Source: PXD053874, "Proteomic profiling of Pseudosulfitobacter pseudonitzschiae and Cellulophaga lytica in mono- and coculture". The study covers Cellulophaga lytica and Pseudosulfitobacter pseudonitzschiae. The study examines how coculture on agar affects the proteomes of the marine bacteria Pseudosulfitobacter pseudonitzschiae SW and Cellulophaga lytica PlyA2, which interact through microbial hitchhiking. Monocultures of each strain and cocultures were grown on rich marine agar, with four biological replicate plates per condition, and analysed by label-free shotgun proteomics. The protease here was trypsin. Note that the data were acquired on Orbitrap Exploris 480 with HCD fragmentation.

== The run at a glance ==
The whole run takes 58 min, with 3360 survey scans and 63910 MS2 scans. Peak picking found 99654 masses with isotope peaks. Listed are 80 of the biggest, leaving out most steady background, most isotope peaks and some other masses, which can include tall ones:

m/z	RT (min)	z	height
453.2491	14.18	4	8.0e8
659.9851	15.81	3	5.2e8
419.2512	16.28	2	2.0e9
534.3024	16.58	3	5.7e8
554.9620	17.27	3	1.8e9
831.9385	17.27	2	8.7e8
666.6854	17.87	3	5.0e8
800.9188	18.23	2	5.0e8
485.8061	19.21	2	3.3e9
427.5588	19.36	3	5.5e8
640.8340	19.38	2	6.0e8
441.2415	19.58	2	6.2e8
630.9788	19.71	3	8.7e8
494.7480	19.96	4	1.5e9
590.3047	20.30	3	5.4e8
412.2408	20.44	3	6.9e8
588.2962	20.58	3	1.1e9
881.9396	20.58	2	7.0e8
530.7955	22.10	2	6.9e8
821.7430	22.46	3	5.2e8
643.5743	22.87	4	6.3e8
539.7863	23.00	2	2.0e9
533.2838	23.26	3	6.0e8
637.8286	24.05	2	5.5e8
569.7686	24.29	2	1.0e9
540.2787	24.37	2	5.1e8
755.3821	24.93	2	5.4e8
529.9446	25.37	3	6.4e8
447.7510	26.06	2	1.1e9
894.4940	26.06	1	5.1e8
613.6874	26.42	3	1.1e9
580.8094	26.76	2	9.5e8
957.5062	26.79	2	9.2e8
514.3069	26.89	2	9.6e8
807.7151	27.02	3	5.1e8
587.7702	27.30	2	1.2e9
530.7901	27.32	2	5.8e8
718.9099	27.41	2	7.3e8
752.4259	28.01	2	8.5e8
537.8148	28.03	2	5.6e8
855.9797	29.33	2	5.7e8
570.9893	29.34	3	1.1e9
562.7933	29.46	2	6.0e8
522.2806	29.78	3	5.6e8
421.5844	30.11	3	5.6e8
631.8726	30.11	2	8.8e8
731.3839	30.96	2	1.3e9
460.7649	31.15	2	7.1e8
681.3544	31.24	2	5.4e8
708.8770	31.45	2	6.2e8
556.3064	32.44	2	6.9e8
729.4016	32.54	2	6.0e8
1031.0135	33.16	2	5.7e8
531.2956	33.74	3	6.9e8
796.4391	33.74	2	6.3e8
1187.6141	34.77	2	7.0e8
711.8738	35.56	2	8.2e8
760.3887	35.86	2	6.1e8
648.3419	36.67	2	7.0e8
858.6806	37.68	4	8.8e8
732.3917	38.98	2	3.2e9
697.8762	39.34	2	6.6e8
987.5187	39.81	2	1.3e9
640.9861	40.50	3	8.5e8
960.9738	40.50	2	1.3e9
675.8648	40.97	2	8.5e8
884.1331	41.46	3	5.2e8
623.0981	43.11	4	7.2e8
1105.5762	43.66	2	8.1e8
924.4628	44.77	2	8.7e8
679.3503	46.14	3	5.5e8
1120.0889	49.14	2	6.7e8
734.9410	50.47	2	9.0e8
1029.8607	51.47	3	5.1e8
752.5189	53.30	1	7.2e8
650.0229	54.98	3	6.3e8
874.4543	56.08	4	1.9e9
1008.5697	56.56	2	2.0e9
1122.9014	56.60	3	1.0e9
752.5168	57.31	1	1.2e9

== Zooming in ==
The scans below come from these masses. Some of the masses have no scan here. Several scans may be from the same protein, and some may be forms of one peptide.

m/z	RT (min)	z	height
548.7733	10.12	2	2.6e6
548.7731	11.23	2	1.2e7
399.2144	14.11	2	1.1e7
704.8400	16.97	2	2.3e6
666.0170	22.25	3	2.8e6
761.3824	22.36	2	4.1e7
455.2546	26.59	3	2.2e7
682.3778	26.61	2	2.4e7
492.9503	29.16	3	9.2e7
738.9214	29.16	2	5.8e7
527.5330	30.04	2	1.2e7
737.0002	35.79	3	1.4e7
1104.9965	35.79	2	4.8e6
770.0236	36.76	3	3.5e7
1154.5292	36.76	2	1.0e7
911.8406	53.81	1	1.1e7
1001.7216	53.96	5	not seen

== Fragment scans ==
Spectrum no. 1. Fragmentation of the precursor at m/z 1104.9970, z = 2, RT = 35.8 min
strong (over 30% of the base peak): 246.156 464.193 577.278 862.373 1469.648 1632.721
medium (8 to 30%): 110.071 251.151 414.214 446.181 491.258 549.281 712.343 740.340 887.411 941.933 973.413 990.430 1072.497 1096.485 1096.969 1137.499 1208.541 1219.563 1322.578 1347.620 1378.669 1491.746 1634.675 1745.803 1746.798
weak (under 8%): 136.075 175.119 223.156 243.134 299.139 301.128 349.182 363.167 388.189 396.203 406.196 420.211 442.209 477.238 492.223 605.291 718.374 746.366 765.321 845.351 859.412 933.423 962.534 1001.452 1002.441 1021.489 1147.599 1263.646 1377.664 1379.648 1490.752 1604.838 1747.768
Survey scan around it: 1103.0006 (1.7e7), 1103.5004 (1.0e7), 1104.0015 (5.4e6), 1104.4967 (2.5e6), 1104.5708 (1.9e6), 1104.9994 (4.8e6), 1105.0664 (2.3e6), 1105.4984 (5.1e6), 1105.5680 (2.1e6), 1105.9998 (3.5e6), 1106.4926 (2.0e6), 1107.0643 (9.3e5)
Peak annotations: 110.071 (immonium H), 136.075 (immonium Y), 175.119 (y1), 223.156 (internal HL-CO), 246.156 (y2), 251.151 (internal HL), 299.139 (a2), 301.128 (internal YH), 414.214 (internal YHL), 446.181 (b3-H2O), 464.193 (b3), 492.223 (y4), 549.281 (a4), 577.278 (b4), 712.343 (a5), 740.340 (b5), 765.321 (y7), 845.351 (y8-NH3), 859.412 (a6), 862.373 (y8), 887.411 (b6), 933.423 (y16-NH3(2+)), 941.933 (y16(2+)), 973.413 (y9-NH3), 990.430 (y9), 1001.452 (b7), 1072.497 (b8), 1096.485 (prec-NH3(2+)), 1137.499 (y10), 1208.541 (y11), 1219.563 (b9), 1322.578 (y12), 1347.620 (b10), 1469.648 (y13), 1632.721 (y14), 1745.803 (y15), 1746.798 (y15 isotope)
ID: YYHLYFNAFQPGSEMDAR
Reliability: firm, 99%
Protein: Peptidase M1 membrane alanine aminopeptidase (Celly_1304, F0RH91)

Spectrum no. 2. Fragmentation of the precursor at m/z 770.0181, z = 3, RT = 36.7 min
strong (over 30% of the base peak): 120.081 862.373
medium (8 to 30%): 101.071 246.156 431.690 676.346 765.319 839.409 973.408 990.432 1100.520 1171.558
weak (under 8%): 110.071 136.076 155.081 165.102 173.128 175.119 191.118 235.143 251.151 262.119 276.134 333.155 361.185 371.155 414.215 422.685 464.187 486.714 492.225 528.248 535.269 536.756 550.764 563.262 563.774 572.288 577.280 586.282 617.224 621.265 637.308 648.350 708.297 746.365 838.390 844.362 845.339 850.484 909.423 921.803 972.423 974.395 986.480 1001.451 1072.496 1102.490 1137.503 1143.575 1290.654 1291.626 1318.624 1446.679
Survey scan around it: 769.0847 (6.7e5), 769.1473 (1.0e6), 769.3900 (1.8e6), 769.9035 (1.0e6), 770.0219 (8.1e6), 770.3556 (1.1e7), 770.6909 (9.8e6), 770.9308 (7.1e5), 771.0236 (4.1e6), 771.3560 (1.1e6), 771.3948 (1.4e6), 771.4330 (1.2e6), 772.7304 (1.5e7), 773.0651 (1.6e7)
Compared with scan 1, this peptide measures about 99.05 Da heavier. The peaks in common include scan 1's y1, y2, y4, y7, y8, y9 and y10. Moved by the same mass: that scan's b4 to 676.346 (b5 here), b5 to 839.409 (b6 here), b6 to 986.480 (b7 here), b7 to 1100.520 (b8 here), b8 to 1171.558 (b9 here).
Peak annotations: 101.071 (immonium Q), 110.071 (immonium H), 120.081 (immonium F), 136.076 (immonium Y), 155.081 (internal PG), 175.119 (y1), 235.143 (a2), 246.156 (y2), 251.151 (internal HL), 262.119 (internal FN), 276.134 (internal FQ), 333.155 (internal FNA), 361.185 (y3), 371.155 (internal PGSE), 414.215 (internal YHL), 422.685 (y8-H2O(2+)), 431.690 (y8(2+)), 486.714 (y9-H2O(2+)), 492.225 (y4), 535.269 (a4), 550.764 (b8(2+)), 563.262 (b4), 577.280 (b9-H2O(2+)), 586.282 (b9(2+)), 617.224 (internal PGSEMD), 621.265 (y5), 648.350 (a5), 676.346 (b5), 708.297 (y6), 765.319 (y7), 839.409 (b6), 844.362 (y8-H2O), 845.339 (y8-NH3), 862.373 (y8), 972.423 (y9-H2O), 973.408 (y9-NH3), 986.480 (b7), 990.432 (y9), 1100.520 (b8), 1137.503 (y10), 1171.558 (b9), 1318.624 (b10), 1446.679 (b11)
ID: VYYHLYFNAFQPGSEMDAR
Reliability: good, 90%
Protein: Peptidase M1 membrane alanine aminopeptidase (Celly_1304, F0RH91)

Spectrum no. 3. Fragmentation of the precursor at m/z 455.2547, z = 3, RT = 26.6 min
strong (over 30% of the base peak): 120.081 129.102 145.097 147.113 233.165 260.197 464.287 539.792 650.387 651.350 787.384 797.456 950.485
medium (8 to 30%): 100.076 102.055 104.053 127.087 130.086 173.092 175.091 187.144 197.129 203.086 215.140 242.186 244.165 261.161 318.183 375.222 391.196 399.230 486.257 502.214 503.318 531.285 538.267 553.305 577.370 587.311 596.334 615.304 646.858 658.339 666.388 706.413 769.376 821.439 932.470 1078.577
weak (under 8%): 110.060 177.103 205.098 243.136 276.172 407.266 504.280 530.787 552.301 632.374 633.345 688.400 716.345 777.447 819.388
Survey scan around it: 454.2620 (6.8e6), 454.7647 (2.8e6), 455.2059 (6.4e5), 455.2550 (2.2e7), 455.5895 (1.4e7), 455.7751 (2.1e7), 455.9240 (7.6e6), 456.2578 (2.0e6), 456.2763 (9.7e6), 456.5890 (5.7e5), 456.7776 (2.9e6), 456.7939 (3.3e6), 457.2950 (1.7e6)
Peak annotations: 102.055 (immonium E), 120.081 (immonium F), 129.102 (y1-H2O), 130.086 (y1-NH3), 145.097 (a2), 147.113 (y1), 173.092 (b2), 177.103 (internal GF-CO), 187.144 (internal TL-CO), 197.129 (internal TL-H2O), 205.098 (internal GF), 215.140 (internal TL), 233.165 (internal FI-CO), 242.186 (y2-H2O), 243.136 (internal EI), 260.197 (y2), 261.161 (internal FI), 318.183 (internal IGF), 407.266 (y3), 464.287 (y4), 486.257 (internal LKED), 502.214 (internal KEDE), 530.787 (y9-H2O(2+)), 531.285 (y9-NH3(2+)), 539.792 (y9(2+)), 577.370 (y5), 596.334 (y10(2+)), 646.858 (y11(2+)), 658.339 (b6), 688.400 (y6-H2O), 706.413 (y6), 769.376 (b7-H2O), 787.384 (b7), 821.439 (y7), 932.470 (y8-H2O), 950.485 (y8), 1078.577 (y9)
ID: ATLKEDEIGFIK
Reliability: firm, 99%
Protein: Peptidase M1 membrane alanine aminopeptidase (Celly_1304, F0RH91)

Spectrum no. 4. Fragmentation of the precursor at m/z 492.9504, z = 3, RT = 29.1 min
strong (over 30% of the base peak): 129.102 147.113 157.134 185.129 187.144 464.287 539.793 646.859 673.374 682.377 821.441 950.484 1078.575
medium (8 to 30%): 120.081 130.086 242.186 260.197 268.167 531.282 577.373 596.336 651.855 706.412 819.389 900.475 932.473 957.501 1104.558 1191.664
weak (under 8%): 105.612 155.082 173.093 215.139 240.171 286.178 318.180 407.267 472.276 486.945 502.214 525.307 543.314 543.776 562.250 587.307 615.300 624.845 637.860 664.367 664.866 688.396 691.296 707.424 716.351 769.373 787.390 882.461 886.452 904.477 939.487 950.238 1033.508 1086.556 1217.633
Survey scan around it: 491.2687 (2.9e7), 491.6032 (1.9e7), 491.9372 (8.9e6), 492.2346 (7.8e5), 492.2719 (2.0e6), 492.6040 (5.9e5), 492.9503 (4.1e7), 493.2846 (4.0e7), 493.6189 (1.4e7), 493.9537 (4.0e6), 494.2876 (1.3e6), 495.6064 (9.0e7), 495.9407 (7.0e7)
Against scan 3, this peptide measures about 113.09 Da heavier. Recurring here: scan 3's y5, y6, y7, y8, y9, y9(2+), y10(2+) and y11(2+). Moved by the same mass: that scan's b2 to 286.178 (b3 here), b7 to 900.475 (b8 here).
Peak annotations: 120.081 (immonium F), 129.102 (y1-H2O), 130.086 (y1-NH3), 147.113 (y1), 155.082 (internal AT-H2O), 157.134 (a2), 173.093 (internal AT), 185.129 (b2), 187.144 (internal TL-CO), 215.139 (internal TL), 242.186 (y2-H2O), 260.197 (y2), 268.167 (b3-H2O), 286.178 (b3), 318.180 (internal IGF), 407.267 (y3), 464.287 (y4), 472.276 (internal TLKE), 486.945 (prec-H2O(3+)), 502.214 (internal KEDE), 531.282 (y9-NH3(2+)), 539.793 (y9(2+)), 577.373 (y5), 596.336 (y10(2+)), 637.860 (y11-H2O(2+)), 646.859 (y11(2+)), 673.374 (y12-H2O(2+)), 682.377 (y12(2+)), 706.412 (y6), 821.441 (y7), 882.461 (b8-H2O), 900.475 (b8), 932.473 (y8-H2O), 950.484 (y8), 1078.575 (y9), 1191.664 (y10), 1217.633 (b11)
ID: IATLKEDEIGFIK
Reliability: firm, 99%
Protein: Peptidase M1 membrane alanine aminopeptidase (Celly_1304, F0RH91)

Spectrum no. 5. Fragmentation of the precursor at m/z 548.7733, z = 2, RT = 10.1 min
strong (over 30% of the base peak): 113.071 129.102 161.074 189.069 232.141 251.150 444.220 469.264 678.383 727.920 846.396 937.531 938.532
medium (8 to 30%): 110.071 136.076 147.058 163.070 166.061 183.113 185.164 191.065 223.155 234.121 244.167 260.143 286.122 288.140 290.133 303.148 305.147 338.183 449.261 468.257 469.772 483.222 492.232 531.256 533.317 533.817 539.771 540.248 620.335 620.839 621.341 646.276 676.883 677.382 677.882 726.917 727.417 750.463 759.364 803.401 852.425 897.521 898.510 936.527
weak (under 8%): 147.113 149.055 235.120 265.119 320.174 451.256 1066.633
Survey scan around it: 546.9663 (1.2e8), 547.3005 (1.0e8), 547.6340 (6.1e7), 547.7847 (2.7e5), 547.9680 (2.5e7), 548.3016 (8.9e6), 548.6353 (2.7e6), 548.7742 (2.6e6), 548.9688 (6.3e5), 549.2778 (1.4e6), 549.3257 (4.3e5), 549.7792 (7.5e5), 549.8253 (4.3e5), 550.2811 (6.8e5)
Peak annotations: 110.071 (immonium H), 223.155 (a2), 232.141 (y2), 251.150 (b2), 320.174 (b3-H2O), 338.183 (b3), 444.220 (y4), 483.222 (y9-H2O(2+)), 492.232 (y9(2+)), 539.771 (prec-H2O(2+)), 646.276 (y6), 759.364 (y7), 846.396 (y8)
ID: LHSISDPDGR
Reliability: firm, 99%
Protein: Peptidase M1 membrane alanine aminopeptidase (Celly_1304, F0RH91)

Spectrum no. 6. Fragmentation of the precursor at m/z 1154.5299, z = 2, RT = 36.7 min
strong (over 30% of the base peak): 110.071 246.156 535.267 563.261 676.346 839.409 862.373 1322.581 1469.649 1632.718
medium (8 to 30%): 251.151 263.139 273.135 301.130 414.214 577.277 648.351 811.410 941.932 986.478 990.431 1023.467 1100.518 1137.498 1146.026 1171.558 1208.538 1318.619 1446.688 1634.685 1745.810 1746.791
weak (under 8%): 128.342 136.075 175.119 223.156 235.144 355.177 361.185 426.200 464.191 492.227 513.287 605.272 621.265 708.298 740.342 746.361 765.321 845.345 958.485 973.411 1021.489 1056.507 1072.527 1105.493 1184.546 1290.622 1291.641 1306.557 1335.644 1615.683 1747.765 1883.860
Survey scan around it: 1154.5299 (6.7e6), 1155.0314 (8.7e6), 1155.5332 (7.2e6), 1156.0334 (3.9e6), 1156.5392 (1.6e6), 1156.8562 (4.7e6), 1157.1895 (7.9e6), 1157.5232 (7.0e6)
The same neutral mass as scan 2, at another charge and at about the same time. The peaks in common include that scan's y3, y4, y5, y6, y7, y8, y9 and y10.
Peak annotations: 110.071 (immonium H), 136.075 (immonium Y), 175.119 (y1), 223.156 (internal HL-CO), 235.144 (a2), 246.156 (y2), 251.151 (internal HL), 263.139 (b2), 273.135 (internal YH-CO), 301.130 (internal YH), 361.185 (y3), 414.214 (internal YHL), 426.200 (b3), 464.191 (internal YYH), 492.227 (y4), 535.267 (a4), 563.261 (b4), 577.277 (b9-H2O(2+)), 621.265 (y5), 648.351 (a5), 676.346 (b5), 708.298 (y6), 765.321 (y7), 811.410 (a6), 839.409 (b6), 845.345 (y8-NH3), 862.373 (y8), 941.932 (y16(2+)), 958.485 (a7), 973.411 (y9-NH3), 986.478 (b7), 990.431 (y9), 1023.467 (y17(2+)), 1072.527 (a8), 1100.518 (b8), 1137.498 (y10), 1146.026 (prec-NH3(2+)), 1171.558 (b9), 1208.538 (y11), 1318.619 (b10), 1322.581 (y12), 1446.688 (b11), 1469.649 (y13), 1615.683 (y14-NH3), 1632.718 (y14), 1745.810 (y15)
ID: VYYHLYFNAFQPGSEMDAR
Reliability: firm, 99%
Protein: Peptidase M1 membrane alanine aminopeptidase (Celly_1304, F0RH91)

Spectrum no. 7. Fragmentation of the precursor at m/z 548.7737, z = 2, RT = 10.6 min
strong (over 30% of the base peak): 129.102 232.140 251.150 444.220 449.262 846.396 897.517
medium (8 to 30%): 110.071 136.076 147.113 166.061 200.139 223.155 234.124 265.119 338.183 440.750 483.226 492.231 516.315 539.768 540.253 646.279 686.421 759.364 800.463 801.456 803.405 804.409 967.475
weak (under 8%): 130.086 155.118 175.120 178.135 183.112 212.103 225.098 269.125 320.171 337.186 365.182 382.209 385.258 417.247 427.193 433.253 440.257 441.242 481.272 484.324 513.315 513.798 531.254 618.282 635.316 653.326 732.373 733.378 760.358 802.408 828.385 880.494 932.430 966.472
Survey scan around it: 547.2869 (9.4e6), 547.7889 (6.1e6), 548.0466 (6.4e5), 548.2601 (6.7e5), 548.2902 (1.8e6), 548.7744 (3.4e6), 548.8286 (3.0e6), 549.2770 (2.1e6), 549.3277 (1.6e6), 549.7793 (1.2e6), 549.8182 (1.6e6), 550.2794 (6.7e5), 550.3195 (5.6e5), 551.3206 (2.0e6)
Same precursor as scan 5. Shared peaks include scan 5's b2, b3, y2, y4, y6, y7, y8 and y9(2+).
Peak annotations: 110.071 (immonium H), 175.120 (y1), 223.155 (a2), 225.098 (internal HS), 232.140 (y2), 251.150 (b2), 320.171 (b3-H2O), 338.183 (b3), 427.193 (y4-NH3), 433.253 (b4-H2O), 444.220 (y4), 483.226 (y9-H2O(2+)), 492.231 (y9(2+)), 539.768 (prec-H2O(2+)), 635.316 (b6-H2O), 646.279 (y6), 653.326 (b6), 732.373 (b7-H2O), 759.364 (y7), 828.385 (y8-H2O), 846.396 (y8)
ID: LHSISDPDGR
Reliability: firm, 99%
Protein: Peptidase M1 membrane alanine aminopeptidase (Celly_1304, F0RH91)
Looks chimeric with: AKPNGIVNGVK (2+), giving 147.113 (y1), 200.139 (b2), 417.247 (y4), 516.315 (y5), 686.421 (y7), 800.463 (y8), 897.517 (y9)

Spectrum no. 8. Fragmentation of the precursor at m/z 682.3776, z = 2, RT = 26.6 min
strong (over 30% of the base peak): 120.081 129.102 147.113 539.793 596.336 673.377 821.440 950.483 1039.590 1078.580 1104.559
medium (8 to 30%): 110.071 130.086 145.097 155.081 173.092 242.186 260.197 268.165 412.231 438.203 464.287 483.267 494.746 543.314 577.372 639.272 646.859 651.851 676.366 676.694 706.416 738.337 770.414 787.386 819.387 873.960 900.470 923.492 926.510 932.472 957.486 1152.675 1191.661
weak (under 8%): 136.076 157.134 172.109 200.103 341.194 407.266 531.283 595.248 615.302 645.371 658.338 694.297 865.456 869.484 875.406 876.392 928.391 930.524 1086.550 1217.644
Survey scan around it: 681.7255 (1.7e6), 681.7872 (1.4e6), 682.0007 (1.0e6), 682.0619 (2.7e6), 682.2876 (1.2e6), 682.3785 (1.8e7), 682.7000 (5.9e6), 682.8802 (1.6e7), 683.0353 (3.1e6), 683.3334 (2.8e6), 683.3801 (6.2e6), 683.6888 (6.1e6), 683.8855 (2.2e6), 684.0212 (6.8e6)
The same neutral mass as scan 3, in a different charge state and at about the same time. The peaks in common include scan 3's y5, y6, y7, y8, y9, y9(2+), y10(2+) and y11(2+).
Peak annotations: 120.081 (immonium F), 129.102 (y1-H2O), 130.086 (y1-NH3), 145.097 (a2), 147.113 (y1), 155.081 (b2-H2O), 173.092 (b2), 242.186 (y2-H2O), 260.197 (y2), 268.165 (b3-H2O), 407.266 (y3), 464.287 (y4), 531.283 (y9-NH3(2+)), 539.793 (y9(2+)), 543.314 (b5), 577.372 (y5), 596.336 (y10(2+)), 646.859 (y11(2+)), 658.338 (b6), 673.377 (prec-H2O(2+)), 706.416 (y6), 787.386 (b7), 821.440 (y7), 900.470 (b8), 932.472 (y8-H2O), 950.483 (y8), 957.486 (b9), 1078.580 (y9), 1086.550 (b10-H2O), 1104.559 (b10), 1191.661 (y10), 1217.644 (b11)
ID: ATLKEDEIGFIK
Reliability: firm, 99%
Protein: Peptidase M1 membrane alanine aminopeptidase (Celly_1304, F0RH91)

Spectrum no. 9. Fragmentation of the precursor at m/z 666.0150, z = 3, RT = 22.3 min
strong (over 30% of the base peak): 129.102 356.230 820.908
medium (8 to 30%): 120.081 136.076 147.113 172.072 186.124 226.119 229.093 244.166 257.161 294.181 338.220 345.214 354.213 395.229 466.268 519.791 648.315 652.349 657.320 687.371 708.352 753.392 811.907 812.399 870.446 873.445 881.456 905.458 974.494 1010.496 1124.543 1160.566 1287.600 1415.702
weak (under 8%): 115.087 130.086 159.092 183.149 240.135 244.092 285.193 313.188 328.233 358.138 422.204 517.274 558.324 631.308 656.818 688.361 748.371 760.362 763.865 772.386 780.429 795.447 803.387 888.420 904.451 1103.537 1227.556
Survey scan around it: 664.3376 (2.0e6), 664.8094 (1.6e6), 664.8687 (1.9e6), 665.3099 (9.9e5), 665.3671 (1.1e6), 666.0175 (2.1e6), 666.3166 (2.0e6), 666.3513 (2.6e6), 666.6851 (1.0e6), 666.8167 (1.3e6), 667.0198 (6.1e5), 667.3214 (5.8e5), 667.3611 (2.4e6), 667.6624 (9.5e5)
Peak annotations: -
ID: unknown
Part of the spectrum fits: NGGETWENVTPK (2+), giving 147.113 (y1), 172.072 (b2), 229.093 (b3), 244.166 (y2), 345.214 (y3), 358.138 (b4), 558.324 (y5), 687.371 (y6), 873.445 (y7), 974.494 (y8), 1103.537 (y9), 1160.566 (y10)

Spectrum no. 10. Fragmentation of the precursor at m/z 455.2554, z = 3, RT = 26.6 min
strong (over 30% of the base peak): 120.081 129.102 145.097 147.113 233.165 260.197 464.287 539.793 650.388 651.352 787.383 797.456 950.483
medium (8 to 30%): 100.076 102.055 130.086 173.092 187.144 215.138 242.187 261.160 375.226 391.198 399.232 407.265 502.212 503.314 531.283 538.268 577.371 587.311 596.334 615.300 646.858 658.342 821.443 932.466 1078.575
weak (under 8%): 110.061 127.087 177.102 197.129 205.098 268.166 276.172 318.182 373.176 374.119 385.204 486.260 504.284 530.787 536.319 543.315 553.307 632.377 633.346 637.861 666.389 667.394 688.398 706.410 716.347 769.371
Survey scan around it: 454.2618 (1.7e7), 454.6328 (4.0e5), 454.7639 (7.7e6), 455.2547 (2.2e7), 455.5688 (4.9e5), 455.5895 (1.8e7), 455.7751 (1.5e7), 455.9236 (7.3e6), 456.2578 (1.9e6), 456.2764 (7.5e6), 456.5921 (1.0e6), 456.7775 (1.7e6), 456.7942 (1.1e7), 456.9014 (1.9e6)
Same precursor as scan 3 and at about the same time. Shared peaks include that scan's y5, y6, y7, y8, y9, y9(2+), y10(2+) and y11(2+).
Peak annotations: 102.055 (immonium E), 120.081 (immonium F), 129.102 (y1-H2O), 130.086 (y1-NH3), 145.097 (a2), 147.113 (y1), 173.092 (b2), 177.102 (internal GF-CO), 187.144 (internal TL-CO), 197.129 (internal TL-H2O), 205.098 (internal GF), 215.138 (internal TL), 233.165 (internal FI-CO), 242.187 (y2-H2O), 260.197 (y2), 261.160 (internal FI), 268.166 (b3-H2O), 318.182 (internal IGF), 374.119 (internal EDE), 407.265 (y3), 464.287 (y4), 502.212 (internal KEDE), 530.787 (y9-H2O(2+)), 531.283 (y9-NH3(2+)), 539.793 (y9(2+)), 543.315 (b5), 577.371 (y5), 596.334 (y10(2+)), 646.858 (y11(2+)), 658.342 (b6), 688.398 (y6-H2O), 706.410 (y6), 769.371 (b7-H2O), 787.383 (b7), 821.443 (y7), 932.466 (y8-H2O), 950.483 (y8), 1078.575 (y9)
ID: ATLKEDEIGFIK
Reliability: firm, 99%
Protein: Peptidase M1 membrane alanine aminopeptidase (Celly_1304, F0RH91)

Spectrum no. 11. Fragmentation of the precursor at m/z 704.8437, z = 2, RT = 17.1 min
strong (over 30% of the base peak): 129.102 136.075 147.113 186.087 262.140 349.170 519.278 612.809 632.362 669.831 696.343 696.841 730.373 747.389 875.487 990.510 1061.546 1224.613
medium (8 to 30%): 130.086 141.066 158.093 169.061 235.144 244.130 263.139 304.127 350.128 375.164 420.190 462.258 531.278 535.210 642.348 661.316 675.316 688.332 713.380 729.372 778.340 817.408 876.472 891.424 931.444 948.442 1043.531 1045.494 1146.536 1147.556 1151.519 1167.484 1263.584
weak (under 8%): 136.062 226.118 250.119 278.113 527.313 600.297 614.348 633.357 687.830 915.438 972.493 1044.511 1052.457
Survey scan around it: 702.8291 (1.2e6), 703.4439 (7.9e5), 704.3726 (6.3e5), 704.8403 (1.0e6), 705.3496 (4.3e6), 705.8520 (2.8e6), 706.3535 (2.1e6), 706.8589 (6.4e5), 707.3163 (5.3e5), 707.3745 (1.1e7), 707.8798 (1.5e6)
Peak annotations: 136.075 (immonium Y), 158.093 (y1-NH3), 235.144 (a2), 263.139 (b2), 730.373 (y6), 817.408 (y7), 931.444 (y8), 1045.494 (y9), 1146.536 (y10)
ID: VYTNNSPDELTR
Reliability: good, 85%
Protein: Peptidase M1 membrane alanine aminopeptidase (Celly_1304, F0RH91)

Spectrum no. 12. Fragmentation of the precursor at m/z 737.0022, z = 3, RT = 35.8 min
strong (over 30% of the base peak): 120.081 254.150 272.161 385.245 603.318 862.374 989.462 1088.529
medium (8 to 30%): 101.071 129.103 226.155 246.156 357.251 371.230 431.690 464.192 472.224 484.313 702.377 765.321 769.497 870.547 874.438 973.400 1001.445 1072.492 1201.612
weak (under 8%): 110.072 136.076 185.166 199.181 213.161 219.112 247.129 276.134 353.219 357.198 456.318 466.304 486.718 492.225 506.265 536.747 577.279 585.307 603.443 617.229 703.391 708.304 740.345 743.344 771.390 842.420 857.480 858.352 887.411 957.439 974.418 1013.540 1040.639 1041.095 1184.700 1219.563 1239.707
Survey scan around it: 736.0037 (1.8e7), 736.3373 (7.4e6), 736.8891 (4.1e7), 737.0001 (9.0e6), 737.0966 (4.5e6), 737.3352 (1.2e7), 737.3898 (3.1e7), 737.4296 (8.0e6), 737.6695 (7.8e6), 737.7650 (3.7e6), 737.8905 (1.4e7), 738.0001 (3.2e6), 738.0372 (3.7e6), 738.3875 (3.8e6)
The same neutral mass as scan 1, in a different charge state and at about the same time. The peaks in common include that scan's b6, b7, b8, b9, y2, y4, y7 and y8.
Peak annotations: 101.071 (immonium Q), 110.072 (immonium H), 120.081 (immonium F), 136.076 (immonium Y), 246.156 (y2), 431.690 (y8(2+)), 464.192 (b3), 486.718 (y9-H2O(2+)), 492.225 (y4), 536.747 (b8(2+)), 577.279 (b4), 617.229 (internal PGSEMD), 708.304 (y6), 740.345 (b5), 765.321 (y7), 862.374 (y8), 887.411 (b6), 973.400 (y9-NH3), 1001.445 (b7), 1072.492 (b8), 1219.563 (b9)
ID: YYHLYFNAFQPGSEMDAR
Reliability: firm, 99%
Protein: Peptidase M1 membrane alanine aminopeptidase (Celly_1304, F0RH91)

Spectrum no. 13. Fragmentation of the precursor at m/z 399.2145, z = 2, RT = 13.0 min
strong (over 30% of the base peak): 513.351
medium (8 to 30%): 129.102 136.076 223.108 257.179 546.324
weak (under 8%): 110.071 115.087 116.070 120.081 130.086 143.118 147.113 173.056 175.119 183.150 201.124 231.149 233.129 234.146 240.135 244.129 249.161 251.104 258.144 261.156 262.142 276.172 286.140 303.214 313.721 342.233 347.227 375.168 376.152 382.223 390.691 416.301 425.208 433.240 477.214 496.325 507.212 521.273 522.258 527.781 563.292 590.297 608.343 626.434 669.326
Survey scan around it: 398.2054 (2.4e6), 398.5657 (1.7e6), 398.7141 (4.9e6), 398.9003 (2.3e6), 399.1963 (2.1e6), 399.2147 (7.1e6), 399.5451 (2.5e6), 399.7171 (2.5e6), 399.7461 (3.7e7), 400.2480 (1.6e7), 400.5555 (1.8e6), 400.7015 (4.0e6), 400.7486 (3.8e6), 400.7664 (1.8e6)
Peak annotations: 136.076 (immonium Y), 175.119 (y1), 201.124 (b2), 240.135 (b3-H2O), 258.144 (b3), 276.172 (y2), 390.691 (prec-NH3(2+)), 522.258 (b5)
ID: VTGYTTR
Reliability: speculative, 20%
Other candidates: SYLSQAK as its M+1 isotope (speculative, 10%)
Protein: Uncharacterized protein (Celly_2455, F0RHK6), if the peptide is right
Looks chimeric with: DGIPLKR (2+), giving 173.056 (b2), 286.140 (b3), 303.214 (y2), 416.301 (y3), 513.351 (y4), 626.434 (y5)

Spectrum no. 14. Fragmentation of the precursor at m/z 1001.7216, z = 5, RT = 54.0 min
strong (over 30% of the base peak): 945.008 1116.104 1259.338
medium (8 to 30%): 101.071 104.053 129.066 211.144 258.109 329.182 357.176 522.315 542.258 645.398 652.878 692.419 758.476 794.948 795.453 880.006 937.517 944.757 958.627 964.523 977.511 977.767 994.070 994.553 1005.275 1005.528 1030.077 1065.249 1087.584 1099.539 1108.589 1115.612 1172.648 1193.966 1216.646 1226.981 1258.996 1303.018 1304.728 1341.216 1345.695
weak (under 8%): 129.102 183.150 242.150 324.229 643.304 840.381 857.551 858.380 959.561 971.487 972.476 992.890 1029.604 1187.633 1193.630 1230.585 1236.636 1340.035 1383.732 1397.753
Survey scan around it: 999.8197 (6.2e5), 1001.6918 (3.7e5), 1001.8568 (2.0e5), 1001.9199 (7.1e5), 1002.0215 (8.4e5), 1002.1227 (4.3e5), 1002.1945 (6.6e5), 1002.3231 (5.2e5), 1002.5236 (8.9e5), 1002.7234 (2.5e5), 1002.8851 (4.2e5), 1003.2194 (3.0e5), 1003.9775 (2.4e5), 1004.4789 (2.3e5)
Peak annotations: -
ID: unassigned

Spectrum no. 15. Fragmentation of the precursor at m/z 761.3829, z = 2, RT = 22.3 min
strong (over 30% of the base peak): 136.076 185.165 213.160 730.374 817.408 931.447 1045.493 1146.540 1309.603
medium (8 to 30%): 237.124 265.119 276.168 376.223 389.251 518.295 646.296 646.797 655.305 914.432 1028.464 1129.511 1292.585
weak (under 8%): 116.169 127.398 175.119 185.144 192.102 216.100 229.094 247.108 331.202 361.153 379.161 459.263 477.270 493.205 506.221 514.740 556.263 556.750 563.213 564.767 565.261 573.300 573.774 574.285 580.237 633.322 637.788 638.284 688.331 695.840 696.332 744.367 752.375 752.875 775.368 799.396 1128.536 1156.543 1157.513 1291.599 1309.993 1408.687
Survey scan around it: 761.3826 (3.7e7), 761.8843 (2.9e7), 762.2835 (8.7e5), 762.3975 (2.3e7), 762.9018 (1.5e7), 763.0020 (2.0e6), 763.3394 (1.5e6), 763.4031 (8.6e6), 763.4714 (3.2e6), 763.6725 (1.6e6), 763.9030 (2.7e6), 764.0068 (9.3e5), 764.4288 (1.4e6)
Relative to scan 11, this peptide measures about 113.08 Da heavier. Shared peaks include scan 11's y6, y7, y8, y9 and y10. Shifted by that mass: scan 11's b2 to 376.223 (b3 here).
Peak annotations: 136.076 (immonium Y), 175.119 (y1), 185.165 (a2), 213.160 (b2), 216.100 (internal TN), 229.094 (internal NN), 237.124 (internal YT-CO), 247.108 (internal YT-H2O), 265.119 (internal YT), 276.168 (y2), 361.153 (internal YTN-H2O), 376.223 (b3), 379.161 (internal YTN), 389.251 (y3), 459.263 (b4-H2O), 477.270 (b4), 493.205 (internal YTNN), 514.740 (y9-NH3(2+)), 518.295 (y4), 556.263 (internal PDELT), 564.767 (y10-H2O(2+)), 565.261 (y10-NH3(2+)), 573.300 (b5-H2O), 573.774 (y10(2+)), 574.285 (b5-NH3), 633.322 (y5), 646.296 (y11-H2O(2+)), 646.797 (y11-NH3(2+)), 655.305 (y11(2+)), 688.331 (b6-NH3), 695.840 (y12-H2O(2+)), 696.332 (y12-NH3(2+)), 730.374 (y6), 752.375 (prec-H2O(2+)), 752.875 (prec-NH3(2+)), 775.368 (b7-NH3), 799.396 (y7-H2O), 817.408 (y7), 931.447 (y8), 1028.464 (y9-NH3), 1045.493 (y9), 1128.536 (y10-H2O), 1129.511 (y10-NH3), 1146.540 (y10), 1291.599 (y11-H2O), 1292.585 (y11-NH3), 1309.603 (y11)
ID: LVYTNNSPDELTR
Reliability: firm, 99%
Protein: Peptidase M1 membrane alanine aminopeptidase (Celly_1304, F0RH91)

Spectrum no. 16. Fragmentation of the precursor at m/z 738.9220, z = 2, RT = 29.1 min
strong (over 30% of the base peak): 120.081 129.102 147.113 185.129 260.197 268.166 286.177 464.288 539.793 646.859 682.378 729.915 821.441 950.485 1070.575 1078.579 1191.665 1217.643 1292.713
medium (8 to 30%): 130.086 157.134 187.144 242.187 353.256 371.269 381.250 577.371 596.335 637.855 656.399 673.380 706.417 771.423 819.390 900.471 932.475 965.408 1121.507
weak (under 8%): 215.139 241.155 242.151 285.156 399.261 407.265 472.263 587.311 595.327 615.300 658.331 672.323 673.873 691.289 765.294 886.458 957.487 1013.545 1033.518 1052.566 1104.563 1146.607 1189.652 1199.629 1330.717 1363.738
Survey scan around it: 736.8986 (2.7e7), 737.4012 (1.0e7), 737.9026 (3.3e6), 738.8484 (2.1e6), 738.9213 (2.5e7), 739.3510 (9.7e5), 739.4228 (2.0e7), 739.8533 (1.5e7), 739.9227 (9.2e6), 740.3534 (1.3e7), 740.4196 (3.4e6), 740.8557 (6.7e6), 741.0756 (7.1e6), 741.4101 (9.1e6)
The same neutral mass as scan 4, at another charge and at about the same time. The peaks in common include that scan's y7, y8, y9, y9(2+), y10, y10(2+), y11(2+) and y12(2+).
Peak annotations: 120.081 (immonium F), 129.102 (y1-H2O), 130.086 (y1-NH3), 147.113 (y1), 157.134 (a2), 185.129 (b2), 187.144 (internal TL-CO), 215.139 (internal TL), 242.187 (y2-H2O), 260.197 (y2), 268.166 (b3-H2O), 286.177 (b3), 381.250 (b4-H2O), 399.261 (b4), 407.265 (y3), 464.288 (y4), 539.793 (y9(2+)), 577.371 (y5), 596.335 (y10(2+)), 637.855 (y11-H2O(2+)), 646.859 (y11(2+)), 656.399 (b6), 682.378 (y12(2+)), 706.417 (y6), 729.915 (prec-H2O(2+)), 771.423 (b7), 821.441 (y7), 900.471 (b8), 932.475 (y8-H2O), 950.485 (y8), 1013.545 (b9), 1052.566 (b10-H2O), 1070.575 (b10), 1078.579 (y9), 1189.652 (a11), 1191.665 (y10), 1199.629 (b11-H2O), 1217.643 (b11), 1292.713 (y11), 1330.717 (b12), 1363.738 (y12)
ID: IATLKEDEIGFIK
Reliability: firm, 99%
Protein: Peptidase M1 membrane alanine aminopeptidase (Celly_1304, F0RH91)

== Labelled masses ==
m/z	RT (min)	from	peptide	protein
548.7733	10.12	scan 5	LHSISDPDGR	Peptidase M1 membrane alanine aminopeptidase (F0RH91)
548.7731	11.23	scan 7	LHSISDPDGR	Peptidase M1 membrane alanine aminopeptidase (F0RH91)
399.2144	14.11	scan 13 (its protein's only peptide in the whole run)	VTGYTTR (only a guess)	Uncharacterized protein (F0RHK6), if the peptide is right (rests on one peptide)
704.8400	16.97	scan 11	VYTNNSPDELTR	Peptidase M1 membrane alanine aminopeptidase (F0RH91)
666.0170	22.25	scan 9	not assigned	-
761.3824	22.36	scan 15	LVYTNNSPDELTR	Peptidase M1 membrane alanine aminopeptidase (F0RH91)
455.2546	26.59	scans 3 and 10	ATLKEDEIGFIK	Peptidase M1 membrane alanine aminopeptidase (F0RH91)
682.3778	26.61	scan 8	ATLKEDEIGFIK	Peptidase M1 membrane alanine aminopeptidase (F0RH91)
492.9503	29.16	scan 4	IATLKEDEIGFIK	Peptidase M1 membrane alanine aminopeptidase (F0RH91)
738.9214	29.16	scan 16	IATLKEDEIGFIK	Peptidase M1 membrane alanine aminopeptidase (F0RH91)
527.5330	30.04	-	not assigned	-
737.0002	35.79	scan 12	YYHLYFNAFQPGSEMDAR	Peptidase M1 membrane alanine aminopeptidase (F0RH91)
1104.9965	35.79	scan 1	YYHLYFNAFQPGSEMDAR	Peptidase M1 membrane alanine aminopeptidase (F0RH91)
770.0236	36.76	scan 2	VYYHLYFNAFQPGSEMDAR	Peptidase M1 membrane alanine aminopeptidase (F0RH91)
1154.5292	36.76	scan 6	VYYHLYFNAFQPGSEMDAR	Peptidase M1 membrane alanine aminopeptidase (F0RH91)
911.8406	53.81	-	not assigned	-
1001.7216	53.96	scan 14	not assigned	-

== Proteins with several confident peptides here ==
- Scans 1, 2, 3, 4, 5, 6, 7, 8, 10, 11, 12, 15 and 16: 7 peptides of Peptidase M1 membrane alanine aminopeptidase (Celly_1304, F0RH91). These scans cover residues 52-93 and 103-115 of its 619 residues.